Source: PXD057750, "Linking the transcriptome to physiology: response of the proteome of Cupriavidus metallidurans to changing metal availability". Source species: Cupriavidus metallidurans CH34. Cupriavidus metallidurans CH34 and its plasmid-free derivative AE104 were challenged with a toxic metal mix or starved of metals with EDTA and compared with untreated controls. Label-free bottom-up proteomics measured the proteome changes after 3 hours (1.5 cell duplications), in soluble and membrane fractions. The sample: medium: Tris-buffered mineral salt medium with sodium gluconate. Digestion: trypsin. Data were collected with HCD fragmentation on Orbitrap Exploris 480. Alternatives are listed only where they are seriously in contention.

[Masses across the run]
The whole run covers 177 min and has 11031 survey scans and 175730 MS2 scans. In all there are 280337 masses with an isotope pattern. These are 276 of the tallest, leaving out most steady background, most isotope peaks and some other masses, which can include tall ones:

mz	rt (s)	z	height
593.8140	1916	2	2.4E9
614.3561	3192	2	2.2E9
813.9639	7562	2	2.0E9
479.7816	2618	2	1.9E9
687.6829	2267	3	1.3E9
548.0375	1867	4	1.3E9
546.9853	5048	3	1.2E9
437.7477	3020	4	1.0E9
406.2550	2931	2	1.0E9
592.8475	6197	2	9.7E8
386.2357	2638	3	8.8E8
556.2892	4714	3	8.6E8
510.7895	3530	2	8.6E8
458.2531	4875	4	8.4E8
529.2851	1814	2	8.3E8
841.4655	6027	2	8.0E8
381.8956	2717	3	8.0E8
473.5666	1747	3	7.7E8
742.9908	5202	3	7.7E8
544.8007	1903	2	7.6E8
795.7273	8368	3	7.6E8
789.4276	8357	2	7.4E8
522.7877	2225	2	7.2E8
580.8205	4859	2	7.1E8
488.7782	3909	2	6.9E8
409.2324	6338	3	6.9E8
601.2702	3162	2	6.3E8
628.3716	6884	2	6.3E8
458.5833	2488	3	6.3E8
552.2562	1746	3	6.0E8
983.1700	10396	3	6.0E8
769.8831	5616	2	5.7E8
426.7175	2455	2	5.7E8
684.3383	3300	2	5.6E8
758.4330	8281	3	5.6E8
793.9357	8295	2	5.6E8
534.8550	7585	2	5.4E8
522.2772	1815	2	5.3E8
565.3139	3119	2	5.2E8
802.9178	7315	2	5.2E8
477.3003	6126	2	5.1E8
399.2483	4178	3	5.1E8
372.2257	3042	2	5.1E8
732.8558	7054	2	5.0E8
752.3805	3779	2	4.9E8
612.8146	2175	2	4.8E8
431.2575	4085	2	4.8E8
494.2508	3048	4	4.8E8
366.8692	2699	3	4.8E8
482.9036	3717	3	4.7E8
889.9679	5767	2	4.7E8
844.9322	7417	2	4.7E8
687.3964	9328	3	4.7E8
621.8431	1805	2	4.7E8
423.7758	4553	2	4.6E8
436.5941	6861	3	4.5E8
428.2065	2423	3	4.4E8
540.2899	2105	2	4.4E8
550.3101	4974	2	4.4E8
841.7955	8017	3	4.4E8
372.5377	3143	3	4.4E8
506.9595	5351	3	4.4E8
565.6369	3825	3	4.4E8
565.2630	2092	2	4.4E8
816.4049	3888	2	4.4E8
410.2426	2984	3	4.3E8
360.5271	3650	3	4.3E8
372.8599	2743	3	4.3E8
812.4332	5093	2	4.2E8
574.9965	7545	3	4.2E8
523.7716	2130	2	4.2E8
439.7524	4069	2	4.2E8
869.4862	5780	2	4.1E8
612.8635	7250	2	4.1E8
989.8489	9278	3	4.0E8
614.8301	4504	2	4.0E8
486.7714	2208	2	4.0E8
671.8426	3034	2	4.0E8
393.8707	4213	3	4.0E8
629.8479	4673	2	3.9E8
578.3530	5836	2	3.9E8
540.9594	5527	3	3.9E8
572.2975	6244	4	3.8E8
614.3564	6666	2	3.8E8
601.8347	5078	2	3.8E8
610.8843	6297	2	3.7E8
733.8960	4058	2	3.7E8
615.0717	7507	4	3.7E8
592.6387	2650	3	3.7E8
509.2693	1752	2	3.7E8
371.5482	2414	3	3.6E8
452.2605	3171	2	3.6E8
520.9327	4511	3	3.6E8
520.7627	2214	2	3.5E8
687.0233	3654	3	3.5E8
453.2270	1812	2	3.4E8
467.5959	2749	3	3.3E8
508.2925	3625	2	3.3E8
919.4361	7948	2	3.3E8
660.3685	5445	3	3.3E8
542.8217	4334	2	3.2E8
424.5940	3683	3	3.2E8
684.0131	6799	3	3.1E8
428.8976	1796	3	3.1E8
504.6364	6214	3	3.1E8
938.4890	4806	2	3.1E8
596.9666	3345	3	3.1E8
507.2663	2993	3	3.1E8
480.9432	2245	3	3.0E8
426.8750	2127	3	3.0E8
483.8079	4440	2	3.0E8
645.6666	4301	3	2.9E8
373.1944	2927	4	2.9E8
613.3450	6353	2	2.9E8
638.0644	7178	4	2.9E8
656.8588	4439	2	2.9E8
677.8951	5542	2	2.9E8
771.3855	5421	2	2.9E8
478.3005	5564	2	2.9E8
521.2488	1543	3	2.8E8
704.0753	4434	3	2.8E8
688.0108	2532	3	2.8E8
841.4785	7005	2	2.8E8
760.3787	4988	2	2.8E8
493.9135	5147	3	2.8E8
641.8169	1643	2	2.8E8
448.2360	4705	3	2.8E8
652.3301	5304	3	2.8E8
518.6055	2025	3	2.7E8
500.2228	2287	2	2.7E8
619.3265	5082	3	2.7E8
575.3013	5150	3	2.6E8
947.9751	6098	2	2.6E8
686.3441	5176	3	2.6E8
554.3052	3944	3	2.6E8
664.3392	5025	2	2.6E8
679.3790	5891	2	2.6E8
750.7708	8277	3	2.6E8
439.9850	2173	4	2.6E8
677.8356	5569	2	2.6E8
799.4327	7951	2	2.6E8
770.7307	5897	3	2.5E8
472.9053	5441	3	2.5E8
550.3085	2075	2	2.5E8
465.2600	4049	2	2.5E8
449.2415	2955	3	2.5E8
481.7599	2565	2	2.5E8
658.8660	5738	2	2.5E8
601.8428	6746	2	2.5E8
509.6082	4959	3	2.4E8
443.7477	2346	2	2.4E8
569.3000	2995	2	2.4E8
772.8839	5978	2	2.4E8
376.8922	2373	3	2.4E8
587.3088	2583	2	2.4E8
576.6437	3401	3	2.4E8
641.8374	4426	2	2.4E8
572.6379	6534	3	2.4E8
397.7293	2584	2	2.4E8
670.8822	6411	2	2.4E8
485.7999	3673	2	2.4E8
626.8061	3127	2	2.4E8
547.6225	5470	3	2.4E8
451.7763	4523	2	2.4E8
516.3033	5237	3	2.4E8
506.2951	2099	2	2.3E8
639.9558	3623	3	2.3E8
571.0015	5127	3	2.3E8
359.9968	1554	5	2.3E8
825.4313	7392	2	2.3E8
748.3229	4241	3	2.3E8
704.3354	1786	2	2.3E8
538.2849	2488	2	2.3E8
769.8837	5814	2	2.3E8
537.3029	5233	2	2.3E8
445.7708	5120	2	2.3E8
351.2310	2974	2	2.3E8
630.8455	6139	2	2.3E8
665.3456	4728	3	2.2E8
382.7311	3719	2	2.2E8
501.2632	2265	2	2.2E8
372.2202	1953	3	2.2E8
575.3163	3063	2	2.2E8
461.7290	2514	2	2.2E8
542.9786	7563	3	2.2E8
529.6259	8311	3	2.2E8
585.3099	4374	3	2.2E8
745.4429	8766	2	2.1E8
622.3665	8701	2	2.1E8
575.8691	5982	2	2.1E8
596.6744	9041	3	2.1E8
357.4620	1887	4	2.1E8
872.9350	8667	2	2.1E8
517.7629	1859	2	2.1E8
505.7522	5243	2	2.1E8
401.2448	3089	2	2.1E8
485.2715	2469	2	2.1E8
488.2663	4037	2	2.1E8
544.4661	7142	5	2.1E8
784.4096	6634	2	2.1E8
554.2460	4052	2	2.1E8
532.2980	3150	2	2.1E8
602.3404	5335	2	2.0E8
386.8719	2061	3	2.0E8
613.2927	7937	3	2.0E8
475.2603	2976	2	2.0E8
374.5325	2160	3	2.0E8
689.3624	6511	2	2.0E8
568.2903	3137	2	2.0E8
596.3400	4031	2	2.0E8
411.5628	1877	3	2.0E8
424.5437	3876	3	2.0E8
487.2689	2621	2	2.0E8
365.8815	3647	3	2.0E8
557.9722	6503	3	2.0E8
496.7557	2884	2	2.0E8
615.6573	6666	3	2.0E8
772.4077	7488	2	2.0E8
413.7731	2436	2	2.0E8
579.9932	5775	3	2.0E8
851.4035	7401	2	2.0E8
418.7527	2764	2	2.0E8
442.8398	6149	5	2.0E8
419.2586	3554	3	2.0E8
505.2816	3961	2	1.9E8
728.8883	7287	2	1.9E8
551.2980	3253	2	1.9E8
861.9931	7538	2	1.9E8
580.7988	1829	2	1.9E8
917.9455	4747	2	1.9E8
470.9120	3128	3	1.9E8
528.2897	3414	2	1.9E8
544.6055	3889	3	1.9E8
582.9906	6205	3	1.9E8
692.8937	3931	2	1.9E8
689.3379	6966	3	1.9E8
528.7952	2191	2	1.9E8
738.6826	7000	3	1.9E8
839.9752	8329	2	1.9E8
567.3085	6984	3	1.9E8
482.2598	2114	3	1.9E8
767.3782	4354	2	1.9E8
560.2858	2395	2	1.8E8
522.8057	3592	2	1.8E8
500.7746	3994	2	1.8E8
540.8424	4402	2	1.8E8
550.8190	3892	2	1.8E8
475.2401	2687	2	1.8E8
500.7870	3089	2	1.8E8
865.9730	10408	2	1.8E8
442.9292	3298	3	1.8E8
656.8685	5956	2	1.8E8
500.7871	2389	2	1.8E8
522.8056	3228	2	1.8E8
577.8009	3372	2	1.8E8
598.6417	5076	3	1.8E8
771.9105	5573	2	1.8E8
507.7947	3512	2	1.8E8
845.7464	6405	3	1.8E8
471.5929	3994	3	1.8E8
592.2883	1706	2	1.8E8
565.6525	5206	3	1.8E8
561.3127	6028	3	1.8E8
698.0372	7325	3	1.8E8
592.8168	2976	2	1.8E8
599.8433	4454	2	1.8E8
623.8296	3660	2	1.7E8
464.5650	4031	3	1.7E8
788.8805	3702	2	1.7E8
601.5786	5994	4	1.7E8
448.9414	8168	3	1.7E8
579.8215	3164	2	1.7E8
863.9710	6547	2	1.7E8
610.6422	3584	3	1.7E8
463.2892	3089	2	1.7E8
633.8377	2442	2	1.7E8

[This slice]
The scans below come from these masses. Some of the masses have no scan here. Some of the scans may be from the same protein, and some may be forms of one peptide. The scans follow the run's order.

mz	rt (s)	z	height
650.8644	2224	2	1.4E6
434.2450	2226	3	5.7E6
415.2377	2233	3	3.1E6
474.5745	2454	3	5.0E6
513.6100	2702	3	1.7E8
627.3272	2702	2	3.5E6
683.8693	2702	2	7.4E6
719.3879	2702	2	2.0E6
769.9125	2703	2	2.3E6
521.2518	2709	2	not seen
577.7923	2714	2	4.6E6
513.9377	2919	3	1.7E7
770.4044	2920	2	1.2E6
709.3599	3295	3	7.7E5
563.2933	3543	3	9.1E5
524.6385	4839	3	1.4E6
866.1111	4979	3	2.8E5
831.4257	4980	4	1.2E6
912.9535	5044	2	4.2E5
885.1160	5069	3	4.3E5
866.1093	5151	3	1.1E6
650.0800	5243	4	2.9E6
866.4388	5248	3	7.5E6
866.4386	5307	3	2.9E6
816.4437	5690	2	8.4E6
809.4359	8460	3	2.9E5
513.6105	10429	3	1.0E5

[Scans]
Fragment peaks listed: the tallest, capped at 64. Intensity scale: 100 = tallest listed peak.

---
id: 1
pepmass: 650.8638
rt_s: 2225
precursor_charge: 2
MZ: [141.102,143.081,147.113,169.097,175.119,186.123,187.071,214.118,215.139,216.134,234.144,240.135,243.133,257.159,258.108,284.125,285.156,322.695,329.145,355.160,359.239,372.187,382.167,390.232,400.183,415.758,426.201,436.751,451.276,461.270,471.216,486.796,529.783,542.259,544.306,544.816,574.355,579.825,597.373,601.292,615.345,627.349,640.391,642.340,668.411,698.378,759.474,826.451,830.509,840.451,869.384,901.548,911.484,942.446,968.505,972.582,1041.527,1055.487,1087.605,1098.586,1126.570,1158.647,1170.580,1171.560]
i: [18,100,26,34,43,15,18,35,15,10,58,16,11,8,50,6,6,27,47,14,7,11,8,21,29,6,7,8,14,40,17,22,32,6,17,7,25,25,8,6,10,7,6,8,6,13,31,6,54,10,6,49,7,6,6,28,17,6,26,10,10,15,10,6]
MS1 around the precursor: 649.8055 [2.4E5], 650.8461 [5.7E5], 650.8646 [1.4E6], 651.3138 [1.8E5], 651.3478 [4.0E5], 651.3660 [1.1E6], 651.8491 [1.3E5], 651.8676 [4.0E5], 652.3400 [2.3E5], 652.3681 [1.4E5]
Candidate: AAADAAAK[Carbamidomethyl]IAGVSK
P(correct): 0.90
From: Electron transfer flavoprotein subunit alpha (etfA, Q1LQF2)
Assignments: b_2+ 143.081, y_1+ 147.113, a_3+ 186.123, internal AD 187.071, b_3+ 214.118, y_2-H2O+ 216.134, y_2+ 234.144, internal AK[Carbamidomethyl] 257.159, internal AAD 258.108, b_4+ 329.145, a_5+ 372.187, b_5-H2O+ 382.167, y_4+ 390.232, b_5+ 400.183, y_8++ 415.758, y_9++ 451.276, y_5+ 461.270, b_6+ 471.216, y_10++ 486.796, b_7+ 542.259, y_11++ 544.306, y_6+ 574.355, y_12++ 579.825, y_13++ 615.345, parent-NH3++ 642.340, y_7+ 759.474, y_8+ 830.509, b_9+ 840.451, y_9+ 901.548, b_10+ 911.484, b_11+ 968.505, y_10+ 972.582, y_11+ 1087.605, y_12+ 1158.647

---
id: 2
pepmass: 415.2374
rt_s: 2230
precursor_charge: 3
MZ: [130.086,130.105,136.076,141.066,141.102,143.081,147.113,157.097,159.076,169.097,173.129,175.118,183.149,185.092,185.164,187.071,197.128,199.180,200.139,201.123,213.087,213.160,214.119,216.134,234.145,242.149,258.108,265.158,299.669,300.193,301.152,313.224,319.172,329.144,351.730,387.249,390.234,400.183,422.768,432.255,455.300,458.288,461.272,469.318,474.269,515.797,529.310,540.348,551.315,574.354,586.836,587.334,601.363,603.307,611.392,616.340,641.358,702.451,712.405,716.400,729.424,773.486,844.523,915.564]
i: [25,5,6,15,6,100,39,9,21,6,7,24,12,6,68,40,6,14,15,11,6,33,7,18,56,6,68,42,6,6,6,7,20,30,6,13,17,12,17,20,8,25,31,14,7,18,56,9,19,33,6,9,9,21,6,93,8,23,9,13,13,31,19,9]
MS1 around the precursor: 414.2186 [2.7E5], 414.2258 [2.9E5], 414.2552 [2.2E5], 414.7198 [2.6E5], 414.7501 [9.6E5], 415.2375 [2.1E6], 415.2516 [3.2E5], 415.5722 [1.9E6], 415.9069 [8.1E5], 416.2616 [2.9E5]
Compared with scan 1, this peptide measures about 57.02 Da lighter. Recurring here: scan 1's b_3+, b_4+, b_5+, y_1+, y_2+, y_4+, y_5+ and y_6+. Moved by the same mass, divided by the ion's charge: that scan's y_7+ to 702.451, y_8+ to 773.486, y_8++ to 387.249, y_9+ to 844.523, y_9++ to 422.768.
Candidate: AAADAAAKIAGVSK
P(correct): 0.99
From: Electron transfer flavoprotein subunit alpha (etfA, Q1LQF2)
Assignments: y_1-NH3+ 130.086, b_2+ 143.081, y_1+ 147.113, internal GV 157.097, internal AD-CO 159.076, internal AD 187.071, internal AK 200.139, b_3+ 214.119, y_2-H2O+ 216.134, y_2+ 234.145, internal IAG 242.149, internal AAD 258.108, a_4+ 301.152, internal AKI 313.224, b_4+ 329.144, y_7++ 351.730, y_8++ 387.249, y_4+ 390.234, b_5+ 400.183, y_9++ 422.768, y_10++ 458.288, y_5+ 461.272, y_11++ 515.797, y_12++ 551.315, y_6+ 574.354, y_13++ 586.836, y_7+ 702.451, y_8+ 773.486, y_9+ 844.523, y_10+ 915.564

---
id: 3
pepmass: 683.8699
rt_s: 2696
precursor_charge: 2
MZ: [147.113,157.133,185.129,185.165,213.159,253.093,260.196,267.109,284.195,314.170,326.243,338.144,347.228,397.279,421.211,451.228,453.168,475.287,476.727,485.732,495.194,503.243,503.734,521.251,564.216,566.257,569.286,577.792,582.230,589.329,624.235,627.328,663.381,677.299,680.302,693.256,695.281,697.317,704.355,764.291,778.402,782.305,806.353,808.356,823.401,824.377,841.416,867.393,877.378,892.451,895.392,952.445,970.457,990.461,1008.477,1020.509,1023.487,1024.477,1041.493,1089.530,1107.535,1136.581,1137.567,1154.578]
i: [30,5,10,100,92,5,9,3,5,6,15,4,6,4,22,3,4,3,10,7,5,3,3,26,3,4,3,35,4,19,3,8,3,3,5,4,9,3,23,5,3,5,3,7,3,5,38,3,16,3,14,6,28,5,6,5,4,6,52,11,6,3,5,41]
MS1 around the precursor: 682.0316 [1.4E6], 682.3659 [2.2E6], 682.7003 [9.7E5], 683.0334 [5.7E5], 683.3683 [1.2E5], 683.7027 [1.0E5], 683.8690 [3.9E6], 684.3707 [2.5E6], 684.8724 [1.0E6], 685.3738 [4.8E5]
Candidate: LVIAEHDNQSIK
P(correct): 0.99
From: Electron transfer flavoprotein subunit alpha (etfA, Q1LQF2)
Assignments: y_1+ 147.113, internal IA-CO 157.133, internal IA 185.129, a_2+ 185.165, b_2+ 213.159, internal HD 253.093, y_2+ 260.196, internal EH 267.109, internal VIA 284.195, internal IAE 314.170, b_3+ 326.243, internal AEH 338.144, y_3+ 347.228, b_4+ 397.279, y_7++ 421.211, internal IAEH 451.228, y_4+ 475.287, y_8-H2O++ 476.727, y_8++ 485.732, internal HDNQ 495.194, y_9++ 521.251, y_10++ 577.792, y_5+ 589.329, y_11++ 627.328, b_6+ 663.381, y_6+ 704.355, b_7+ 778.402, y_7-H2O+ 823.401, y_7+ 841.416, b_8+ 892.451, y_8-H2O+ 952.445, y_8+ 970.457, b_9+ 1020.509, y_9-H2O+ 1023.487, y_9+ 1041.493, b_10-H2O+ 1089.530, b_10+ 1107.535, y_10+ 1154.578

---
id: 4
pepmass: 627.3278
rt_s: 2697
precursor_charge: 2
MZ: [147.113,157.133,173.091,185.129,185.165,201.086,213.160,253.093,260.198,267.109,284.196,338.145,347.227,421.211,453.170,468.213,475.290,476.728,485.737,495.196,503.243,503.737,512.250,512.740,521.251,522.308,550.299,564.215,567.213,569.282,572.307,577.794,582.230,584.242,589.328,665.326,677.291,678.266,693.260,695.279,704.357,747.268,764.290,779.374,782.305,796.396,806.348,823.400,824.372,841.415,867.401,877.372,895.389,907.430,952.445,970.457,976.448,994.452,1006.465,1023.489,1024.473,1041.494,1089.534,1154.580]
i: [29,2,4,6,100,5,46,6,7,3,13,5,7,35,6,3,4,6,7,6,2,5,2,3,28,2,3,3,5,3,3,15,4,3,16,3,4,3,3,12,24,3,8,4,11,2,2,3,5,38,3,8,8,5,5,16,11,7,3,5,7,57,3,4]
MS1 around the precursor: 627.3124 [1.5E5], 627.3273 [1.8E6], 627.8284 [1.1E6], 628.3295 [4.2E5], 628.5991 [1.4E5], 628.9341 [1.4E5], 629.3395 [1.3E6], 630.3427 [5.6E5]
Against scan 3, this peptide measures about 113.08 Da lighter. The two peak together, so the shorter may have broken off the longer in the ion source. Recurring here: scan 3's y_7+, y_7++, y_8+, y_8++, y_9+, y_9++, y_10+ and y_10++. Moved by the same mass: that scan's b_3+ to 213.160 (b_2+ here), b_4+ to 284.196 (b_3+ here), b_6+ to 550.299 (b_5+ here), b_7+ to 665.326 (b_6+ here), b_8+ to 779.374 (b_7+ here).
Candidate: VIAEHDNQSIK
P(correct): 0.99
From: Electron transfer flavoprotein subunit alpha (etfA, Q1LQF2)
Assignments: y_1+ 147.113, internal IA-CO 157.133, internal AE-CO 173.091, internal IA 185.129, a_2+ 185.165, internal AE 201.086, b_2+ 213.160, internal HD 253.093, y_2+ 260.198, internal EH 267.109, b_3+ 284.196, internal AEH 338.145, y_3+ 347.227, y_7++ 421.211, internal AEHD 453.170, y_4+ 475.290, y_8-H2O++ 476.728, y_8++ 485.737, internal HDNQ 495.196, y_9-H2O++ 512.250, y_9-NH3++ 512.740, y_9++ 521.251, b_5+ 550.299, y_10-NH3++ 569.282, y_5-NH3+ 572.307, y_10++ 577.794, y_5+ 589.328, b_6+ 665.326, y_6+ 704.357, b_7+ 779.374, y_7-H2O+ 823.400, y_7+ 841.415, b_8+ 907.430, y_8-H2O+ 952.445, y_8+ 970.457, b_9-H2O+ 976.448, b_9+ 994.452, y_9-H2O+ 1023.489, y_9-NH3+ 1024.473, y_9+ 1041.494, b_10-H2O+ 1089.534, y_10+ 1154.580

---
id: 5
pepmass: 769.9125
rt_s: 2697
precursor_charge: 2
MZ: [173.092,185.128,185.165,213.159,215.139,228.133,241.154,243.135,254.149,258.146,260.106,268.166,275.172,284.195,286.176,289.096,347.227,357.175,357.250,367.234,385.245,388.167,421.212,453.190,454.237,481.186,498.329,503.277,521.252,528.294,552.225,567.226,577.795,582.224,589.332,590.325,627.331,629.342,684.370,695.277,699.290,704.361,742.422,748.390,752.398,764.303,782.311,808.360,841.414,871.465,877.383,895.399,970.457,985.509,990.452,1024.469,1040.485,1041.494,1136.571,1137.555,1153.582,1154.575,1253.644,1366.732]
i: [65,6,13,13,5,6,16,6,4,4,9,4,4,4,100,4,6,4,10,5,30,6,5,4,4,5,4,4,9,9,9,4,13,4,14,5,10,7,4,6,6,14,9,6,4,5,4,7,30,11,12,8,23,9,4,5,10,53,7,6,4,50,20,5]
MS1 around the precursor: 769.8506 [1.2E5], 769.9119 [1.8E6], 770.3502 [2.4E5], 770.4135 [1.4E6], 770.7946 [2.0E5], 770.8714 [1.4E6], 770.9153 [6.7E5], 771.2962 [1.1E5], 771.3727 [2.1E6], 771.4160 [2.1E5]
Against scan 3, the neutral mass is about 172.09 Da heavier. The two peak together, so the shorter may have broken off the longer in the ion source. Shared peaks include scan 3's y_7+, y_7++, y_8+, y_9+, y_9++, y_10+, y_10++ and y_11++. Moved by the same mass: scan 3's b_2+ to 385.245 (b_4+ here), b_3+ to 498.329 (b_5+ here).
Candidate: TALVIAEHDNQSIK
P(correct): 0.99
From: Electron transfer flavoprotein subunit alpha (etfA, Q1LQF2)
Assignments: b_2+ 173.092, internal AL 185.128, internal LV-CO 185.165, internal LV 213.159, b_3-H2O+ 268.166, internal ALV 284.195, b_3+ 286.176, y_3+ 347.227, a_4+ 357.250, b_4-H2O+ 367.234, b_4+ 385.245, y_7++ 421.212, b_5+ 498.329, y_9++ 521.252, y_10++ 577.795, y_5+ 589.332, y_11++ 627.331, y_6+ 704.361, y_7+ 841.414, y_8+ 970.457, y_9-NH3+ 1024.469, y_9+ 1041.494, y_10-H2O+ 1136.571, y_10-NH3+ 1137.555, y_10+ 1154.575, y_11+ 1253.644, y_12+ 1366.732

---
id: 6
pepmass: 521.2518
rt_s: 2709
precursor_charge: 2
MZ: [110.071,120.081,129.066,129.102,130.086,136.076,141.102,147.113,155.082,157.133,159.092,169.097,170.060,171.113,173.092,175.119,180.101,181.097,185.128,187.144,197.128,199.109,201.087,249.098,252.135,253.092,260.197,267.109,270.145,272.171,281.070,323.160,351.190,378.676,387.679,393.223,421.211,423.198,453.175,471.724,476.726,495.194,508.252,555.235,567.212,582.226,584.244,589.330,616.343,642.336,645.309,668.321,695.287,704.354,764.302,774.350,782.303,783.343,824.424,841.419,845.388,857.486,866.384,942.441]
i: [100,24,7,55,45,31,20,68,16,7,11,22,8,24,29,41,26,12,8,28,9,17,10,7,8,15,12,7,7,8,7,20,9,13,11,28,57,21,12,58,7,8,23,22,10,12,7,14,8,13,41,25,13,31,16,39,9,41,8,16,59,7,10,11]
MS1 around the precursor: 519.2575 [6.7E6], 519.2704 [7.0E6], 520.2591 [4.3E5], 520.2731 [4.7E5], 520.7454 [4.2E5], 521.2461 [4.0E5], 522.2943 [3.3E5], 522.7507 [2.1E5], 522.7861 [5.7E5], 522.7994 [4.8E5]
Relative to scan 4, the neutral mass is about 212.15 Da lighter. The peaks in common include scan 4's y_1+, y_2+, y_5+, y_6+, y_7+ and y_7++. Shifted by that mass: that scan's b_6+ to 453.175 (b_4+ here), b_7+ to 567.212 (b_5+ here), b_9+ to 782.303 (b_7+ here).
Candidate: AEHDNQSIK
P(correct): 0.99
From: Electron transfer flavoprotein subunit alpha (etfA, Q1LQF2)
Assignments: imm. H 110.071, y_1-H2O+ 129.102, y_1-NH3+ 130.086, y_1+ 147.113, a_2+ 173.092, b_2+ 201.087, y_2+ 260.197, y_7++ 421.211, b_4+ 453.175, y_8-H2O++ 476.726, internal HDNQ 495.194, b_5+ 567.212, y_5+ 589.330, y_6+ 704.354, b_7-H2O+ 764.302, b_7+ 782.303, y_7+ 841.419

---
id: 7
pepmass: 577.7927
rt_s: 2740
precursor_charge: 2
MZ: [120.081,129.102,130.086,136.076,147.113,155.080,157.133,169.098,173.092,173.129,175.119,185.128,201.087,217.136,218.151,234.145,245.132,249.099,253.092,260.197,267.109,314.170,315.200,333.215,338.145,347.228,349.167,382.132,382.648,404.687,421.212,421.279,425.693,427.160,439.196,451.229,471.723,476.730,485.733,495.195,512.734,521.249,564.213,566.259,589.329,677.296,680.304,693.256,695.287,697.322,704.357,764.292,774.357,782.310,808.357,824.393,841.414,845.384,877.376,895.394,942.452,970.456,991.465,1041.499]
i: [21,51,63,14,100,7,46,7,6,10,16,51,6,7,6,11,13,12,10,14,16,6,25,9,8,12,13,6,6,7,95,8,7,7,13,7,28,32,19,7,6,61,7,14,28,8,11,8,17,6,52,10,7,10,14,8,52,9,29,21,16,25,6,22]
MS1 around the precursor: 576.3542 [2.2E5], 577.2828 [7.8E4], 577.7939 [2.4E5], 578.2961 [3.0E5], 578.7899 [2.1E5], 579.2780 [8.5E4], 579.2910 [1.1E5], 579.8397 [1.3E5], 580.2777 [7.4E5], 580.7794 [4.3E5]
Compared with scan 4, the neutral mass is about 99.07 Da lighter. Shared peaks include that scan's y_5+, y_6+, y_7+, y_7++, y_8+, y_8++, y_9+ and y_9++. Shifted by that mass: that scan's b_3+ to 185.128 (b_2+ here), b_5+ to 451.229 (b_4+ here), b_6+ to 566.259 (b_5+ here), b_7+ to 680.304 (b_6+ here), b_8+ to 808.357 (b_7+ here).
Candidate: IAEHDNQSIK
P(correct): 0.99
From: Electron transfer flavoprotein subunit alpha (etfA, Q1LQF2)
Assignments: y_1-H2O+ 129.102, y_1-NH3+ 130.086, y_1+ 147.113, a_2+ 157.133, internal AE-CO 173.092, b_2+ 185.128, internal AE 201.087, internal EH-H2O 249.099, internal HD 253.092, y_2+ 260.197, internal EH 267.109, b_3+ 314.170, internal AEH 338.145, y_3+ 347.228, internal EHD 382.132, b_7++ 404.687, y_7++ 421.212, b_8-H2O++ 439.196, b_4+ 451.229, y_8-H2O++ 476.730, y_8++ 485.733, internal HDNQ 495.195, y_9-NH3++ 512.734, y_9++ 521.249, b_5+ 566.259, y_5+ 589.329, b_6+ 680.304, y_6+ 704.357, b_7+ 808.357, y_7-NH3+ 824.393, y_7+ 841.414, b_8-H2O+ 877.376, b_8+ 895.394, y_8+ 970.456, y_9+ 1041.499

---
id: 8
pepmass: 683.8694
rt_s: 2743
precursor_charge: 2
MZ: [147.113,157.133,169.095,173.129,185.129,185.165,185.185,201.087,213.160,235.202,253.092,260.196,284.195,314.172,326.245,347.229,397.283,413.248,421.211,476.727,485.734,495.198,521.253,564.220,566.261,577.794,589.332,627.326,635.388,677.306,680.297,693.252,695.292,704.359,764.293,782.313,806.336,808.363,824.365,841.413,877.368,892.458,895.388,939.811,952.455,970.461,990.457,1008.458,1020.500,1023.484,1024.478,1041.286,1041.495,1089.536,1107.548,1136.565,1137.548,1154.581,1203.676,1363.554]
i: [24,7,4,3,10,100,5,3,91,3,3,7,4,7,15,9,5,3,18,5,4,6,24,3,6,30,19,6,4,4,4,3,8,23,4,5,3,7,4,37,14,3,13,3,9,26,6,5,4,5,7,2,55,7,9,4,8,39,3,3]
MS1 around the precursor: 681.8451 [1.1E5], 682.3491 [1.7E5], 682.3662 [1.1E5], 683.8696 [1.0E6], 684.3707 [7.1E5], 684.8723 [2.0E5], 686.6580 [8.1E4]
Same precursor as scan 3. The peaks in common include that scan's y_7++, y_8+, y_8++, y_9+, y_9++, y_10+, y_10++ and y_11++.
Candidate: LVIAEHDNQSIK
P(correct): 0.99
From: Electron transfer flavoprotein subunit alpha (etfA, Q1LQF2)
Assignments: y_1+ 147.113, internal IA-CO 157.133, internal IA 185.129, a_2+ 185.165, internal AE 201.087, b_2+ 213.160, internal HD 253.092, y_2+ 260.196, internal VIA 284.195, internal IAE 314.172, b_3+ 326.245, y_3+ 347.229, b_4+ 397.283, y_7++ 421.211, y_8-H2O++ 476.727, y_8++ 485.734, internal HDNQ 495.198, y_9++ 521.253, y_10++ 577.794, y_5+ 589.332, y_11++ 627.326, y_6+ 704.359, y_7+ 841.413, b_8+ 892.458, y_8-H2O+ 952.455, y_8+ 970.461, b_9+ 1020.500, y_9-H2O+ 1023.484, y_9-NH3+ 1024.478, y_9+ 1041.495, b_10-H2O+ 1089.536, b_10+ 1107.548, y_10-H2O+ 1136.565, y_10-NH3+ 1137.548, y_10+ 1154.581

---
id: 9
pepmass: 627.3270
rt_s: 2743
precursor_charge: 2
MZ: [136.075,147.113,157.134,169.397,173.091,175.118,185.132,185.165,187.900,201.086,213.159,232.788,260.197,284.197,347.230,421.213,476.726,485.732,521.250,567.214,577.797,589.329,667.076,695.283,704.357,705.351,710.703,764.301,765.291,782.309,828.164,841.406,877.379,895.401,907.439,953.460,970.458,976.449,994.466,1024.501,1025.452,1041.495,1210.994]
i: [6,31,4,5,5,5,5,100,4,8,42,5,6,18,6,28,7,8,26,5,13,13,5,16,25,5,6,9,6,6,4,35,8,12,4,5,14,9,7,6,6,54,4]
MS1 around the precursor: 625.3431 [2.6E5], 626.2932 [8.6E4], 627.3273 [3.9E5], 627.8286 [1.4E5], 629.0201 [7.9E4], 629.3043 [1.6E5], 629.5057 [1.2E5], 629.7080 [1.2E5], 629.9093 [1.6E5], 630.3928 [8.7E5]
Same precursor as scan 4. Shared peaks include that scan's y_6+, y_7+, y_7++, y_8+, y_8++, y_9+, y_9++ and y_10++.
Candidate: VIAEHDNQSIK
P(correct): 0.99
From: Electron transfer flavoprotein subunit alpha (etfA, Q1LQF2)
Assignments: y_1+ 147.113, internal AE-CO 173.091, a_2+ 185.165, internal AE 201.086, b_2+ 213.159, y_2+ 260.197, b_3+ 284.197, y_3+ 347.230, y_7++ 421.213, y_8-H2O++ 476.726, y_8++ 485.732, y_9++ 521.250, y_10++ 577.797, y_5+ 589.329, y_6+ 704.357, y_7+ 841.406, y_8+ 970.458, b_9-H2O+ 976.449, b_9+ 994.466, y_9+ 1041.495

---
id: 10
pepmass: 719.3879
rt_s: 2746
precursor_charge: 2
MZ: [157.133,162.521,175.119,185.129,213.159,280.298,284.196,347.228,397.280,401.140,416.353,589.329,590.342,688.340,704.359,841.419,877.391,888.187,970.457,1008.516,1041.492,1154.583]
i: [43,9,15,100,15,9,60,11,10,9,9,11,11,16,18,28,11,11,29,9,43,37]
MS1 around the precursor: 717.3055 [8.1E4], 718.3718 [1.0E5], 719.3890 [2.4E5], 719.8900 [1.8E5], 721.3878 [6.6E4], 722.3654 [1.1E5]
Compared with scan 3, the neutral mass is about 71.04 Da heavier. The two peak together, so the shorter may have broken off the longer in the ion source. The peaks in common include scan 3's y_3+, y_5+, y_6+, y_7+, y_8+, y_9+ and y_10+. Shifted by that mass: scan 3's b_2+ to 284.196 (b_3+ here), b_3+ to 397.280 (b_4+ here).
Candidate: ALVIAEHDNQSIK
P(correct): 0.99
From: Electron transfer flavoprotein subunit alpha (etfA, Q1LQF2)
Assignments: a_2+ 157.133, b_2+ 185.129, internal LV 213.159, b_3+ 284.196, y_3+ 347.228, b_4+ 397.280, y_5+ 589.329, y_6+ 704.359, y_7+ 841.419, y_8+ 970.457, y_9+ 1041.492, y_10+ 1154.583

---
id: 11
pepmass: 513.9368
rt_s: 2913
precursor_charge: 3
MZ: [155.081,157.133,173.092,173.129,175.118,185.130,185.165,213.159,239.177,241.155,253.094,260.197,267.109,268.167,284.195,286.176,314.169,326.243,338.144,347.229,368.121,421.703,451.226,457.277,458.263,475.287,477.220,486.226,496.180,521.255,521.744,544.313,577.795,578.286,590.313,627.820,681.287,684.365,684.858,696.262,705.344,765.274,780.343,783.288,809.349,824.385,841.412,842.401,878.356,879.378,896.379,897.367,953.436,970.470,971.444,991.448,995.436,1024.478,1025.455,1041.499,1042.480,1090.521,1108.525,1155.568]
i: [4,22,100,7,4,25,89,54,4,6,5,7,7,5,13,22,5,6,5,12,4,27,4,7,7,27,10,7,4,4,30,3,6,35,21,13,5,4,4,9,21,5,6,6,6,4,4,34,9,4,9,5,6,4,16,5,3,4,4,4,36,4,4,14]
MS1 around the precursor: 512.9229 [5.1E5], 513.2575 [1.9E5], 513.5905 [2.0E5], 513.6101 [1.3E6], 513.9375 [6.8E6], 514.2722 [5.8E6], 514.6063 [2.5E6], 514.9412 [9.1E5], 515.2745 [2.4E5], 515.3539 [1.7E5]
Against scan 5, the neutral mass is about 0.98 Da heavier. The peaks in common include that scan's b_2+, b_3+ and y_3+. Shifted by that mass, divided by the ion's charge: scan 5's y_5+ to 590.313, y_6+ to 705.344, y_7+ to 842.401, y_7++ to 421.703, y_8+ to 971.444.
Candidate: TALVIAEHDN[Deamidated]QSIK
P(correct): 0.99
From: Electron transfer flavoprotein subunit alpha (etfA, Q1LQF2)
Assignments: b_2-H2O+ 155.081, internal AL-CO 157.133, b_2+ 173.092, internal AL 185.130, internal LV-CO 185.165, internal LV 213.159, internal HD 253.094, y_2+ 260.197, internal EH 267.109, b_3-H2O+ 268.167, internal ALV 284.195, b_3+ 286.176, internal IAE 314.169, internal LVI 326.243, internal AEH 338.144, y_3+ 347.229, internal HDN[Deamidated] 368.121, y_7++ 421.703, y_4-H2O+ 457.277, y_4-NH3+ 458.263, y_4+ 475.287, y_8-H2O++ 477.220, y_8++ 486.226, internal HDN[Deamidated]Q 496.180, y_9++ 521.744, y_10++ 578.286, y_5+ 590.313, y_11++ 627.820, y_12++ 684.365, y_6+ 705.344, y_7-H2O+ 824.385, y_7+ 842.401, y_8-H2O+ 953.436, y_8+ 971.444, y_9-H2O+ 1024.478, y_9-NH3+ 1025.455, y_9+ 1042.480, y_10+ 1155.568

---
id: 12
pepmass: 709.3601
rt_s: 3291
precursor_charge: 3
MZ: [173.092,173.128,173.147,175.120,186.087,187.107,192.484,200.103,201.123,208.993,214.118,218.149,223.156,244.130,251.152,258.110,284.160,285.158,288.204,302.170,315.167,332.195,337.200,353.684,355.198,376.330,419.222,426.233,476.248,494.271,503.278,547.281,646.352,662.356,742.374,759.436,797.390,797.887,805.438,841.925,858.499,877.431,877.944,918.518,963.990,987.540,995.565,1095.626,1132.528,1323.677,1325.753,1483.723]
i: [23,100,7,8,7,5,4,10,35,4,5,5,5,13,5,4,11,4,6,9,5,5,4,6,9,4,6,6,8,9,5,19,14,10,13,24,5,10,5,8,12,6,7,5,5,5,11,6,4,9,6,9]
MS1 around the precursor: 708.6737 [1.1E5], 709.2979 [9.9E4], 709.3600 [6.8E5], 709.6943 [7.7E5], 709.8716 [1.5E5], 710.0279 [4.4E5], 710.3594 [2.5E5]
Candidate: TVTAAAQC[Carbamidomethyl]GGDVHVLVAGSNAK
P(correct): 0.99
From: Electron transfer flavoprotein subunit alpha (etfA, Q1LQF2)
Assignments: internal TA 173.092, a_2+ 173.128, internal NA 186.087, internal AQ 200.103, b_2+ 201.123, internal AAA 214.118, y_2+ 218.149, internal TAA 244.130, b_3-H2O+ 284.160, b_3+ 302.170, y_3-NH3+ 315.167, y_3+ 332.195, b_4-H2O+ 355.198, y_4+ 419.222, b_5-H2O+ 426.233, y_5+ 476.248, y_6+ 547.281, y_7+ 646.352, y_14++ 662.356, y_15++ 742.374, y_8+ 759.436, y_16-H2O++ 797.390, y_16-NH3++ 797.887, y_17++ 841.925, y_9+ 858.499, y_18++ 877.431, y_10+ 995.565, y_14+ 1323.677, y_15+ 1483.723

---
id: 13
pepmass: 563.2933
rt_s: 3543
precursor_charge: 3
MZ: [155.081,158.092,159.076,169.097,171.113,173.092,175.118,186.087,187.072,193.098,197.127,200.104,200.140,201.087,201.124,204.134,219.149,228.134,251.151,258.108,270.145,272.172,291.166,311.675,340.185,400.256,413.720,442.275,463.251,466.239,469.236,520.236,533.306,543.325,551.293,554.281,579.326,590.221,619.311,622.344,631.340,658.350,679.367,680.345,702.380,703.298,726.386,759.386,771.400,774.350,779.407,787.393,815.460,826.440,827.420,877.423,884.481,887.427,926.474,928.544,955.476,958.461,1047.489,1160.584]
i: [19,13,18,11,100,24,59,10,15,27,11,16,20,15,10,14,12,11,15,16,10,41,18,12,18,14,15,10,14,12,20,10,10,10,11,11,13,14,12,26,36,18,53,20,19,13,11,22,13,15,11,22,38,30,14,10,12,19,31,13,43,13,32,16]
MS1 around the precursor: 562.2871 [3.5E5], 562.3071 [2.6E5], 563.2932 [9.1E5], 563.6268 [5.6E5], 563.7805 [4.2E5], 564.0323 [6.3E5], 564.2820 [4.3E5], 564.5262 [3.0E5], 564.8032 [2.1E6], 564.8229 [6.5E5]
Candidate: VASDYSHILAPATASGK
P(correct): 0.99
From: Electron transfer flavoprotein subunit alpha (etfA, Q1LQF2)
Assignments: b_2+ 171.113, y_4-NH3++ 173.092, y_2+ 204.134, internal PAT 270.145, y_3+ 291.166, y_5+ 463.251, y_11++ 533.306, y_7+ 631.340, y_13++ 658.350, y_8+ 702.380, y_15++ 759.386, y_9+ 815.460, y_10+ 928.544

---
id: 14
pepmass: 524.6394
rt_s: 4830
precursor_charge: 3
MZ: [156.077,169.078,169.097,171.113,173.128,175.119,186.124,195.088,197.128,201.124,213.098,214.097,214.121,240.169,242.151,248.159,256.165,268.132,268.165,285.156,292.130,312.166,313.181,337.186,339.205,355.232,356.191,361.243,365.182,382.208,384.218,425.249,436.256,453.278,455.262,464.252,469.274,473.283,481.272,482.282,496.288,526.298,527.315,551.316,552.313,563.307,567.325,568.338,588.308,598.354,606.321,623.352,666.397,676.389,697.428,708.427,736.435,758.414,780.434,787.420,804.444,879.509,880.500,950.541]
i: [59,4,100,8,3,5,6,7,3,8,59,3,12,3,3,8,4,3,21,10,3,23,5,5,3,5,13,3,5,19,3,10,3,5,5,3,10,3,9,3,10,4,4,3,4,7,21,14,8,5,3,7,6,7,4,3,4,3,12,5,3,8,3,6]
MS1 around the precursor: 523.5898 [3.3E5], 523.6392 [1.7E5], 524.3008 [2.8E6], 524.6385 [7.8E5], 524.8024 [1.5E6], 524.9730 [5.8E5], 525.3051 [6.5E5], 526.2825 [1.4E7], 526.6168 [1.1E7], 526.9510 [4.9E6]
Candidate: VAAKLDVAQLSDITK
P(correct): 0.90
From: Electron transfer flavoprotein subunit alpha (etfA, Q1LQF2)
Assignments: b_2+ 171.113, b_3+ 242.151, y_2+ 248.159, y_3+ 361.243, y_5+ 563.307, b_6+ 598.354, y_6+ 676.389, b_7+ 697.428, y_7-NH3+ 787.420, y_7+ 804.444, b_9-NH3+ 879.509

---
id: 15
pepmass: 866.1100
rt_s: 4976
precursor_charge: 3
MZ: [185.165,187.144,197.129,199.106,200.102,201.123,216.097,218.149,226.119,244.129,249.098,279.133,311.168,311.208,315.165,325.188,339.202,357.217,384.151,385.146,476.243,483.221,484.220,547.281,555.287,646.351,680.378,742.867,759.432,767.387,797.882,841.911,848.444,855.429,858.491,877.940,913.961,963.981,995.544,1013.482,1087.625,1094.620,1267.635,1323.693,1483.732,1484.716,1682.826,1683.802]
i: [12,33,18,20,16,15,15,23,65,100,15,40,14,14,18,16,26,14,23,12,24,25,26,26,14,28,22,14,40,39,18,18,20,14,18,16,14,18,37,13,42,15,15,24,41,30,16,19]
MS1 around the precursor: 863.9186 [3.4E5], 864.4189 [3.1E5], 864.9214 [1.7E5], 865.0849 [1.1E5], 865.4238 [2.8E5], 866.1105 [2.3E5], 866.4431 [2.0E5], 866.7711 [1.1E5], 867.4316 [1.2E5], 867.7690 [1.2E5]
Relative to scan 12, this peptide measures about 470.25 Da heavier. Recurring here: that scan's y_6+, y_7+, y_8+, y_9+, y_10+, y_14+, y_15+ and y_17++.
Candidate: AATLNTVTAAAQC[Carbamidomethyl]GGDVHVLVAGSNAK
P(correct): 0.99
From: Electron transfer flavoprotein subunit alpha (etfA, Q1LQF2)
Assignments: internal AQ 200.102, y_2-NH3+ 201.123, internal NT 216.097, y_2+ 218.149, b_3-H2O+ 226.119, b_3+ 244.129, y_3-NH3+ 315.165, b_4-H2O+ 339.202, b_4+ 357.217, y_5+ 476.243, y_6+ 547.281, b_6-NH3+ 555.287, y_7+ 646.351, y_8+ 759.432, y_16-NH3++ 797.882, y_17++ 841.911, y_9+ 858.491, y_10+ 995.544, y_11+ 1094.620, y_14+ 1323.693, y_15+ 1483.732, y_17+ 1682.826

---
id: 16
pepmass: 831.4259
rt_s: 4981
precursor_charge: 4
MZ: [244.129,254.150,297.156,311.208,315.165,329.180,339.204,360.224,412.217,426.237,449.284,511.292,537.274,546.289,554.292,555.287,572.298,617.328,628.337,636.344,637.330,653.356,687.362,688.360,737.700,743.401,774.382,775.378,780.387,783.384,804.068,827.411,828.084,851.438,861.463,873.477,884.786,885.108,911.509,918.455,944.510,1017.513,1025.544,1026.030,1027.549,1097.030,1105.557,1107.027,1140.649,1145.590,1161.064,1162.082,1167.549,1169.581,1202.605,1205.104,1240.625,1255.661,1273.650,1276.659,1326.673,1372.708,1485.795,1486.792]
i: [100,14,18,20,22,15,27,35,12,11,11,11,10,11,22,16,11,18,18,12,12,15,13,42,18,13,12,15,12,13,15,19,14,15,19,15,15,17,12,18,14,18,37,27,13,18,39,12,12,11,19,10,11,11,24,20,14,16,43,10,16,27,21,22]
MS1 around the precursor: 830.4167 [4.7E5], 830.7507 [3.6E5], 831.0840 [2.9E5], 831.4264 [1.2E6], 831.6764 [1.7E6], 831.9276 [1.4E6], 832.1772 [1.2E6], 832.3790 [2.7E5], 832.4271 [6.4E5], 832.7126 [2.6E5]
Against scan 15, this peptide measures about 726.37 Da heavier. Shared peaks include that scan's b_3+. Shifted by that mass: that scan's y_2+ to 944.510 (y_10+ here), y_5+ to 1202.605 (y_13+ here), y_6+ to 1273.650 (y_14+ here), y_7+ to 1372.708 (y_15+ here), y_8+ to 1485.795 (y_16+ here).
Candidate: AATLNTVTAAAQC[Carbamidomethyl]GGDVHVLVAGSNAK[Carbamidomethyl]AAADAAAK
P(correct): 0.90
From: Electron transfer flavoprotein subunit alpha (etfA, Q1LQF2)
Assignments: b_3+ 244.129, internal NTV-H2O 297.156, internal NTV 315.165, internal TLN 329.180, b_4-H2O+ 339.204, y_4+ 360.224, internal VHVL 449.284, y_6+ 546.289, b_6-H2O+ 554.292, b_6-NH3+ 555.287, b_6+ 572.298, y_7+ 617.328, y_14++ 637.330, b_7-H2O+ 653.356, y_8+ 688.360, y_16++ 743.401, y_26+++ 827.411, y_18++ 861.463, y_9+ 873.477, y_28+++ 884.786, y_10+ 944.510, y_22++ 1025.544, y_23-NH3++ 1097.030, y_23++ 1105.557, y_12+ 1145.590, y_24-NH3++ 1161.064, y_24++ 1169.581, y_13+ 1202.605, y_25++ 1205.104, y_26++ 1240.625, y_14-H2O+ 1255.661, y_14+ 1273.650, y_28++ 1326.673, y_15+ 1372.708, y_16+ 1485.795, y_16+ M+1 1486.792

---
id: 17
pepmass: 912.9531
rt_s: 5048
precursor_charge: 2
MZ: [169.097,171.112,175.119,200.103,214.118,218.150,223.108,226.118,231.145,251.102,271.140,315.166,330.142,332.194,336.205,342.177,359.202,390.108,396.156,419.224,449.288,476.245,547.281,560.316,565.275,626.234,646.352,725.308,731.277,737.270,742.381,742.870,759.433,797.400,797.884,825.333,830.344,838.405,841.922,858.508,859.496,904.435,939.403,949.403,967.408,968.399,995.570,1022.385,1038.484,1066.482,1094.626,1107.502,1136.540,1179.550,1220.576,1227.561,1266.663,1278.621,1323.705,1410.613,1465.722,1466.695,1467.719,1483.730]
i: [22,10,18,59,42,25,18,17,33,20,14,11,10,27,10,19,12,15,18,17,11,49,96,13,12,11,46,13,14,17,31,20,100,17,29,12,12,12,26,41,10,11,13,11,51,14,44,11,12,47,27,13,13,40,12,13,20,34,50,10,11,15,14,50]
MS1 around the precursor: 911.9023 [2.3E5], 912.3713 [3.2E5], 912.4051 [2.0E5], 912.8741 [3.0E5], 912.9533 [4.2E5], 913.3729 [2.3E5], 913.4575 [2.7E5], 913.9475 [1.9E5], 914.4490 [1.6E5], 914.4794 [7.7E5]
Against scan 12, the neutral mass is about 301.17 Da lighter. Shared peaks include scan 12's y_6+, y_7+, y_8+, y_9+, y_10+, y_14+, y_15+ and y_17++.
Candidate: AAAQC[Carbamidomethyl]GGDVHVLVAGSNAK
P(correct): 0.99
From: Electron transfer flavoprotein subunit alpha (etfA, Q1LQF2)
Assignments: internal VA 171.112, internal AQ 200.103, b_3+ 214.118, y_2+ 218.150, internal AAQ 271.140, y_3-NH3+ 315.166, internal AGSN 330.142, y_3+ 332.194, internal VHV 336.205, b_4+ 342.177, internal C[Carbamidomethyl]GGD 390.108, y_4+ 419.224, internal VHVL 449.288, y_5+ 476.245, y_6+ 547.281, y_7+ 646.352, b_8+ 731.277, y_8+ 759.433, y_16-H2O++ 797.400, y_16-NH3++ 797.884, b_9+ 830.344, y_17++ 841.922, y_9+ 858.508, parent-NH3++ 904.435, a_10+ 939.403, b_10-H2O+ 949.403, b_10+ 967.408, y_10+ 995.570, a_11+ 1038.484, b_11+ 1066.482, y_11+ 1094.626, b_12+ 1179.550, y_13+ 1266.663, b_13+ 1278.621, y_14+ 1323.705, y_15-H2O+ 1465.722, y_15-NH3+ 1466.695, y_15+ 1483.730

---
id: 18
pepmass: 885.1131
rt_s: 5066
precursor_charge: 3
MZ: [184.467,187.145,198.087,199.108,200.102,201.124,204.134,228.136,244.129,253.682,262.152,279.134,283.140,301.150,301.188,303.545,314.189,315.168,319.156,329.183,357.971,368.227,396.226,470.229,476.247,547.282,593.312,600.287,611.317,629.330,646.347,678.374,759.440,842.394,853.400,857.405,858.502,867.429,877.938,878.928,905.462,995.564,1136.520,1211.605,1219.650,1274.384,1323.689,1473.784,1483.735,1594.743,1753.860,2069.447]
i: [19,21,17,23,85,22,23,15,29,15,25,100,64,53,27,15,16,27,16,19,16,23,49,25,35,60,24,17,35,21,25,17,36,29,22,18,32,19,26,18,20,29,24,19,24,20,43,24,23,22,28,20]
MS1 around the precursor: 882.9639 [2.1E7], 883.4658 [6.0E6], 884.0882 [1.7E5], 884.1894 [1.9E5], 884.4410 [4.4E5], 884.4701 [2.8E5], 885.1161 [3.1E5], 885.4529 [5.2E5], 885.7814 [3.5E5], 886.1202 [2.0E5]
Candidate: [Carbamidomethyl]-AATLNTVTAAAQC[Carbamidomethyl]GGDVHVLVAGSNAK
P(correct): 0.40
Lower-ranked matches: none of these - 0.60
From: Electron transfer flavoprotein subunit alpha (etfA, Q1LQF2), if the peptide is right
Assignments: b_2+ 200.102, y_2-NH3+ 201.124, internal TAA 244.129, b_3-H2O+ 283.140, b_3+ 301.150, y_3-NH3+ 315.168, internal TLN 329.183, b_4-H2O+ 396.226, y_5+ 476.247, y_6+ 547.282, b_6-H2O+ 611.317, b_6+ 629.330, y_7+ 646.347, y_8+ 759.440, y_9+ 858.502, y_10+ 995.564, y_14+ 1323.689, y_15+ 1483.735, y_16-NH3+ 1594.743, y_18+ 1753.860

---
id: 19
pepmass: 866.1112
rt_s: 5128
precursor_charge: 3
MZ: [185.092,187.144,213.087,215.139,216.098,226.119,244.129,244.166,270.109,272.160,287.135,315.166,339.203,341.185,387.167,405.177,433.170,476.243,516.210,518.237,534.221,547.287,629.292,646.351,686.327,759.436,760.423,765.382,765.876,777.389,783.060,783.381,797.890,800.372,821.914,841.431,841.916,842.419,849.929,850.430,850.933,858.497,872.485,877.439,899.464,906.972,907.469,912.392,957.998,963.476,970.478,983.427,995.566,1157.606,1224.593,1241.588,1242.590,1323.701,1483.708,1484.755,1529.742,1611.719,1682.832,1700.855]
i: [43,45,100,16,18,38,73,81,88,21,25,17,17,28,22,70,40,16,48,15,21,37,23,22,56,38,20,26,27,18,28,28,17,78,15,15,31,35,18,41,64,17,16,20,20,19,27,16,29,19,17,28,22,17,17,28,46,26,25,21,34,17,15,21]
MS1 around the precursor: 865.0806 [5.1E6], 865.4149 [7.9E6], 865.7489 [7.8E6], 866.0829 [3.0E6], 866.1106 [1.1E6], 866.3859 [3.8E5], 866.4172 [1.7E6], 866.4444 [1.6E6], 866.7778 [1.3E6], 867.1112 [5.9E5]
Same precursor as scan 15, but 3 min later. Recurring here: scan 15's y_7+, y_8+, y_9+, y_10+, y_14+, y_15+, y_17+ and y_17++.
Candidate: AATLNTVTAAAQC[Carbamidomethyl]GGDVHVLVAGSNAK
P(correct): 0.90
From: Electron transfer flavoprotein subunit alpha (etfA, Q1LQF2)
Assignments: internal AGS 216.098, b_3-H2O+ 226.119, b_3+ 244.129, internal VTA 272.160, y_3-NH3+ 315.166, b_4-H2O+ 339.203, y_5+ 476.243, y_6+ 547.287, y_7+ 646.351, y_8+ 759.436, y_16-NH3++ 797.890, y_17++ 841.916, y_17++ M+1 842.419, y_9+ 858.497, y_18++ 877.439, y_20++ 963.476, y_10+ 995.566, y_14+ 1323.701, y_15+ 1483.708, y_17+ 1682.832

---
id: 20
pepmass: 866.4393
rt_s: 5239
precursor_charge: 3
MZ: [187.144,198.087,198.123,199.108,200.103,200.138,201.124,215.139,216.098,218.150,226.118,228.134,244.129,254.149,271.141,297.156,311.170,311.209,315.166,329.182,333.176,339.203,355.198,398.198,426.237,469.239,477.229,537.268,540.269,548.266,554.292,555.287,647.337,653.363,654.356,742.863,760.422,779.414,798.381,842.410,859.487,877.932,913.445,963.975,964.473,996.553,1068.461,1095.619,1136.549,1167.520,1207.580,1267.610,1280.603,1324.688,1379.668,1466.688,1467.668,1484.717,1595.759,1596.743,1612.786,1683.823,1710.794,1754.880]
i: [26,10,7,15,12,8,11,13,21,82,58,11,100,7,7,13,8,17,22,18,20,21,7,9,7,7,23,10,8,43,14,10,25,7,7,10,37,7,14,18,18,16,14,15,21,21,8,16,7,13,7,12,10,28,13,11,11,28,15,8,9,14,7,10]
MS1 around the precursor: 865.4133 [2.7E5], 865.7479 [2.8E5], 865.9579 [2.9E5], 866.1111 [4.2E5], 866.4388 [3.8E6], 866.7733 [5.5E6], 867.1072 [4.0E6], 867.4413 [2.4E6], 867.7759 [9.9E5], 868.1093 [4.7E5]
Against scan 19, this peptide measures about 0.98 Da heavier. The peaks in common include scan 19's b_3+. Moved by the same mass: that scan's y_5+ to 477.229, y_6+ to 548.266, y_7+ to 647.337, y_8+ to 760.422, y_9+ to 859.487.
Candidate: AATLNTVTAAAQC[Carbamidomethyl]GGDVHVLVAGSN[Deamidated]AK
P(correct): 0.99
From: Electron transfer flavoprotein subunit alpha (etfA, Q1LQF2)
Assignments: internal TL-CO 187.144, internal NT-H2O 198.087, internal AQ 200.103, y_2-H2O+ 200.138, y_2-NH3+ 201.124, internal TL 215.139, internal NT 216.098, y_2+ 218.150, b_3-H2O+ 226.118, internal LN 228.134, b_3+ 244.129, internal AAQ 271.141, internal TLN-H2O 311.170, y_7-H2O++ 315.166, internal TLN 329.182, y_3+ 333.176, b_4-H2O+ 339.203, y_5+ 477.229, y_6+ 548.266, b_6-H2O+ 554.292, b_6-NH3+ 555.287, y_7+ 647.337, b_7-H2O+ 653.363, b_7-NH3+ 654.356, y_15++ 742.863, y_8+ 760.422, y_16-NH3++ 798.381, y_17++ 842.410, y_9+ 859.487, y_18++ 877.932, y_19++ 913.445, y_20++ 963.975, y_20++ M+1 964.473, y_10+ 996.553, y_11+ 1095.619, y_14+ 1324.688, y_15-H2O+ 1466.688, y_15-NH3+ 1467.668, y_15+ 1484.717, y_16-NH3+ 1595.759, y_16+ 1612.786, y_17+ 1683.823, y_18+ 1754.880

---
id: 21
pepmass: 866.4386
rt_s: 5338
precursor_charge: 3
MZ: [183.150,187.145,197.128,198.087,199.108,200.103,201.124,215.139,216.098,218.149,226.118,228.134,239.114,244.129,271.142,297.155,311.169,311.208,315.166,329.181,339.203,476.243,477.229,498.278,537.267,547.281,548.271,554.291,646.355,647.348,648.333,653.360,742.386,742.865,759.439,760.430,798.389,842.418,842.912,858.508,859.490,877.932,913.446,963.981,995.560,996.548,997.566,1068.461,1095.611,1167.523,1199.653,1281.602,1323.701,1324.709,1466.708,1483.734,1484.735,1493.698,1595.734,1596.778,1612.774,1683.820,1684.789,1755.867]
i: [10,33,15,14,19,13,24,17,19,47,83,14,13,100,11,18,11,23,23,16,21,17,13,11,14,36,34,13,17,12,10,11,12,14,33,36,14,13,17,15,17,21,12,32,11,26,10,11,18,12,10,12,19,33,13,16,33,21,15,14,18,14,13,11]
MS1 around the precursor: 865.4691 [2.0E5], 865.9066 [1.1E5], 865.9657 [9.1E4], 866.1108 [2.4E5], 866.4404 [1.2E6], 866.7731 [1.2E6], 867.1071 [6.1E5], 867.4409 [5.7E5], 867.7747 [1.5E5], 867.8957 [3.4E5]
The same precursor as scan 20, but 2 min later. A modification may sit on another residue here, which would move the fragments between the two sites. The peaks in common include that scan's b_3+, y_2+, y_16+, y_17+, y_17++, y_18++, y_19++ and y_20++.
Candidate: AATLNTVTAAAQ[Deamidated]C[Carbamidomethyl]GGDVHVLVAGSNAK
P(correct): 0.95
From: Electron transfer flavoprotein subunit alpha (etfA, Q1LQF2)
Assignments: internal TL-CO 187.145, internal TL-H2O 197.128, internal NT-H2O 198.087, y_2-NH3+ 201.124, internal TL 215.139, internal NT 216.098, y_2+ 218.149, b_3-H2O+ 226.118, internal LN 228.134, b_3+ 244.129, internal TLN-H2O 311.169, y_3-NH3+ 315.166, internal TLN 329.181, b_4-H2O+ 339.203, y_5+ 476.243, y_10++ 498.278, y_6+ 547.281, b_6-H2O+ 554.291, y_7+ 646.355, b_7-H2O+ 653.360, y_8+ 759.439, y_16-NH3++ 798.389, y_17++ 842.418, y_9+ 858.508, y_18++ 877.932, y_19++ 913.446, y_20++ 963.981, y_10+ 995.560, y_14+ 1323.701, y_15-NH3+ 1466.708, y_15+ 1483.734, y_16-NH3+ 1595.734, y_16+ 1612.774, y_17+ 1683.820

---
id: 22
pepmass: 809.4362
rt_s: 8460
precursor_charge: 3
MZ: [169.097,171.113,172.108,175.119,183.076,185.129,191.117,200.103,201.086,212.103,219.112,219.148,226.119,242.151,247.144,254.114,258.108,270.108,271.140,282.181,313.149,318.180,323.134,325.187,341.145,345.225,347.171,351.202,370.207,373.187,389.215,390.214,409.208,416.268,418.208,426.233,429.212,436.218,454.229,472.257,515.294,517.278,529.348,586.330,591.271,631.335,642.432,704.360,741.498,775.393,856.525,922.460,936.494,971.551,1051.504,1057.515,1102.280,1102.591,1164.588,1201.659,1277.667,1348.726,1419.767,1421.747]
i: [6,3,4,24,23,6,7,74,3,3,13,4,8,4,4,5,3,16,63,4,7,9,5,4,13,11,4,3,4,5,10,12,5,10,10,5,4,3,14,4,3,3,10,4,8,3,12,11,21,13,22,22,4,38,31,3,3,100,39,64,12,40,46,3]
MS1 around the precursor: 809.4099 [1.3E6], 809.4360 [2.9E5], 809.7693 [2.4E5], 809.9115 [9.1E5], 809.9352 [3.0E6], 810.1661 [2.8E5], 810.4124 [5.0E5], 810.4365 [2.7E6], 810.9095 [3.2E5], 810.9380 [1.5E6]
Candidate: no peptide assigned

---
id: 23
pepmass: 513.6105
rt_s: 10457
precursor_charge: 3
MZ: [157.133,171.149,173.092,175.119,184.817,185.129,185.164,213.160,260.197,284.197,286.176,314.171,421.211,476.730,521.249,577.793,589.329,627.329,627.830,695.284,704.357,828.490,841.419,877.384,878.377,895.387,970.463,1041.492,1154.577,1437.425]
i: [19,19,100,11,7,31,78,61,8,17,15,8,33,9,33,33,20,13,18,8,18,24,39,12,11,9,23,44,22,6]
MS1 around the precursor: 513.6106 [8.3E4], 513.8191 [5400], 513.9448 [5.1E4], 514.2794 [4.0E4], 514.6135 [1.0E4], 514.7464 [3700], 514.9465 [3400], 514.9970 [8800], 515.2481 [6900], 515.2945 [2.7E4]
Same neutral mass as scan 5, in a different charge state, but 129 min later. Recurring here: that scan's y_7+, y_7++, y_8+, y_9+, y_9++, y_10+, y_10++ and y_11++.
Candidate: TALVIAEHDNQSIK
P(correct): 0.99
From: Electron transfer flavoprotein subunit alpha (etfA, Q1LQF2)
Assignments: internal AL-CO 157.133, b_2+ 173.092, internal AL 185.129, internal LV-CO 185.164, internal LV 213.160, y_2+ 260.197, internal ALV 284.197, b_3+ 286.176, internal IAE 314.171, y_7++ 421.211, y_8-H2O++ 476.730, y_9++ 521.249, y_10++ 577.793, y_5+ 589.329, y_11++ 627.329, y_11++ M+1 627.830, y_6+ 704.357, y_7+ 841.419, y_8+ 970.463, y_9+ 1041.492, y_10+ 1154.577

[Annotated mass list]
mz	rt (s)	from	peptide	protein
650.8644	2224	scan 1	AAADAAAK[Carbamidomethyl]IAGVSK	etfA
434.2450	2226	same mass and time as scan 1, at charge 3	AAADAAAK[Carbamidomethyl]IAGVSK	etfA
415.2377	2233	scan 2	AAADAAAKIAGVSK	etfA
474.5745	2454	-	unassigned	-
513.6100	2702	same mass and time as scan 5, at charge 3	TALVIAEHDNQSIK	etfA
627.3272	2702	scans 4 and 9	VIAEHDNQSIK	etfA
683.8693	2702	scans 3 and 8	LVIAEHDNQSIK	etfA
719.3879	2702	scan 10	ALVIAEHDNQSIK	etfA
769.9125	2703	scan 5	TALVIAEHDNQSIK	etfA
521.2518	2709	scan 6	AEHDNQSIK	etfA
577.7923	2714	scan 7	IAEHDNQSIK	etfA
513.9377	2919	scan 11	TALVIAEHDN[Deamidated]QSIK	etfA
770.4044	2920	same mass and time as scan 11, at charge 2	TALVIAEHDN[Deamidated]QSIK	etfA
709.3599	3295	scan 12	TVTAAAQC[Carbamidomethyl]GGDVHVLVAGSNAK	etfA
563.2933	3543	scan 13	VASDYSHILAPATASGK	etfA
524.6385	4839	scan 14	VAAKLDVAQLSDITK	etfA
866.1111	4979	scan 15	AATLNTVTAAAQC[Carbamidomethyl]GGDVHVLVAGSNAK	etfA
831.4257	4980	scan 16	AATLNTVTAAAQC[Carbamidomethyl]GGDVHVLVAGSNAK[Carbamidomethyl]AAADAAAK	etfA
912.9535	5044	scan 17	AAAQC[Carbamidomethyl]GGDVHVLVAGSNAK	etfA
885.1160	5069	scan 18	[Carbamidomethyl]-AATLNTVTAAAQC[Carbamidomethyl]GGDVHVLVAGSNAK (only a guess)	etfA, if the peptide is right
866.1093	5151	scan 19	AATLNTVTAAAQC[Carbamidomethyl]GGDVHVLVAGSNAK	etfA
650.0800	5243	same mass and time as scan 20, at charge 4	AATLNTVTAAAQC[Carbamidomethyl]GGDVHVLVAGSN[Deamidated]AK	etfA
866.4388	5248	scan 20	AATLNTVTAAAQC[Carbamidomethyl]GGDVHVLVAGSN[Deamidated]AK	etfA
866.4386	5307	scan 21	AATLNTVTAAAQ[Deamidated]C[Carbamidomethyl]GGDVHVLVAGSNAK	etfA
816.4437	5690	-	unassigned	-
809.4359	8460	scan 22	unassigned	-
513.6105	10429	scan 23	TALVIAEHDNQSIK	etfA

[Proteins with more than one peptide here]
- Scans 1, 2, 3, 4, 5, 6, 7, 8, 9, 10, 11, 12, 13, 14, 15, 16, 17, 19, 20, 21 and 23: 13 peptides of Electron transfer flavoprotein subunit alpha (etfA, Q1LQF2). These scans cover residues 2-56, 80-96 and 102-116 of its 311 residues. Scan 18 may belong here too.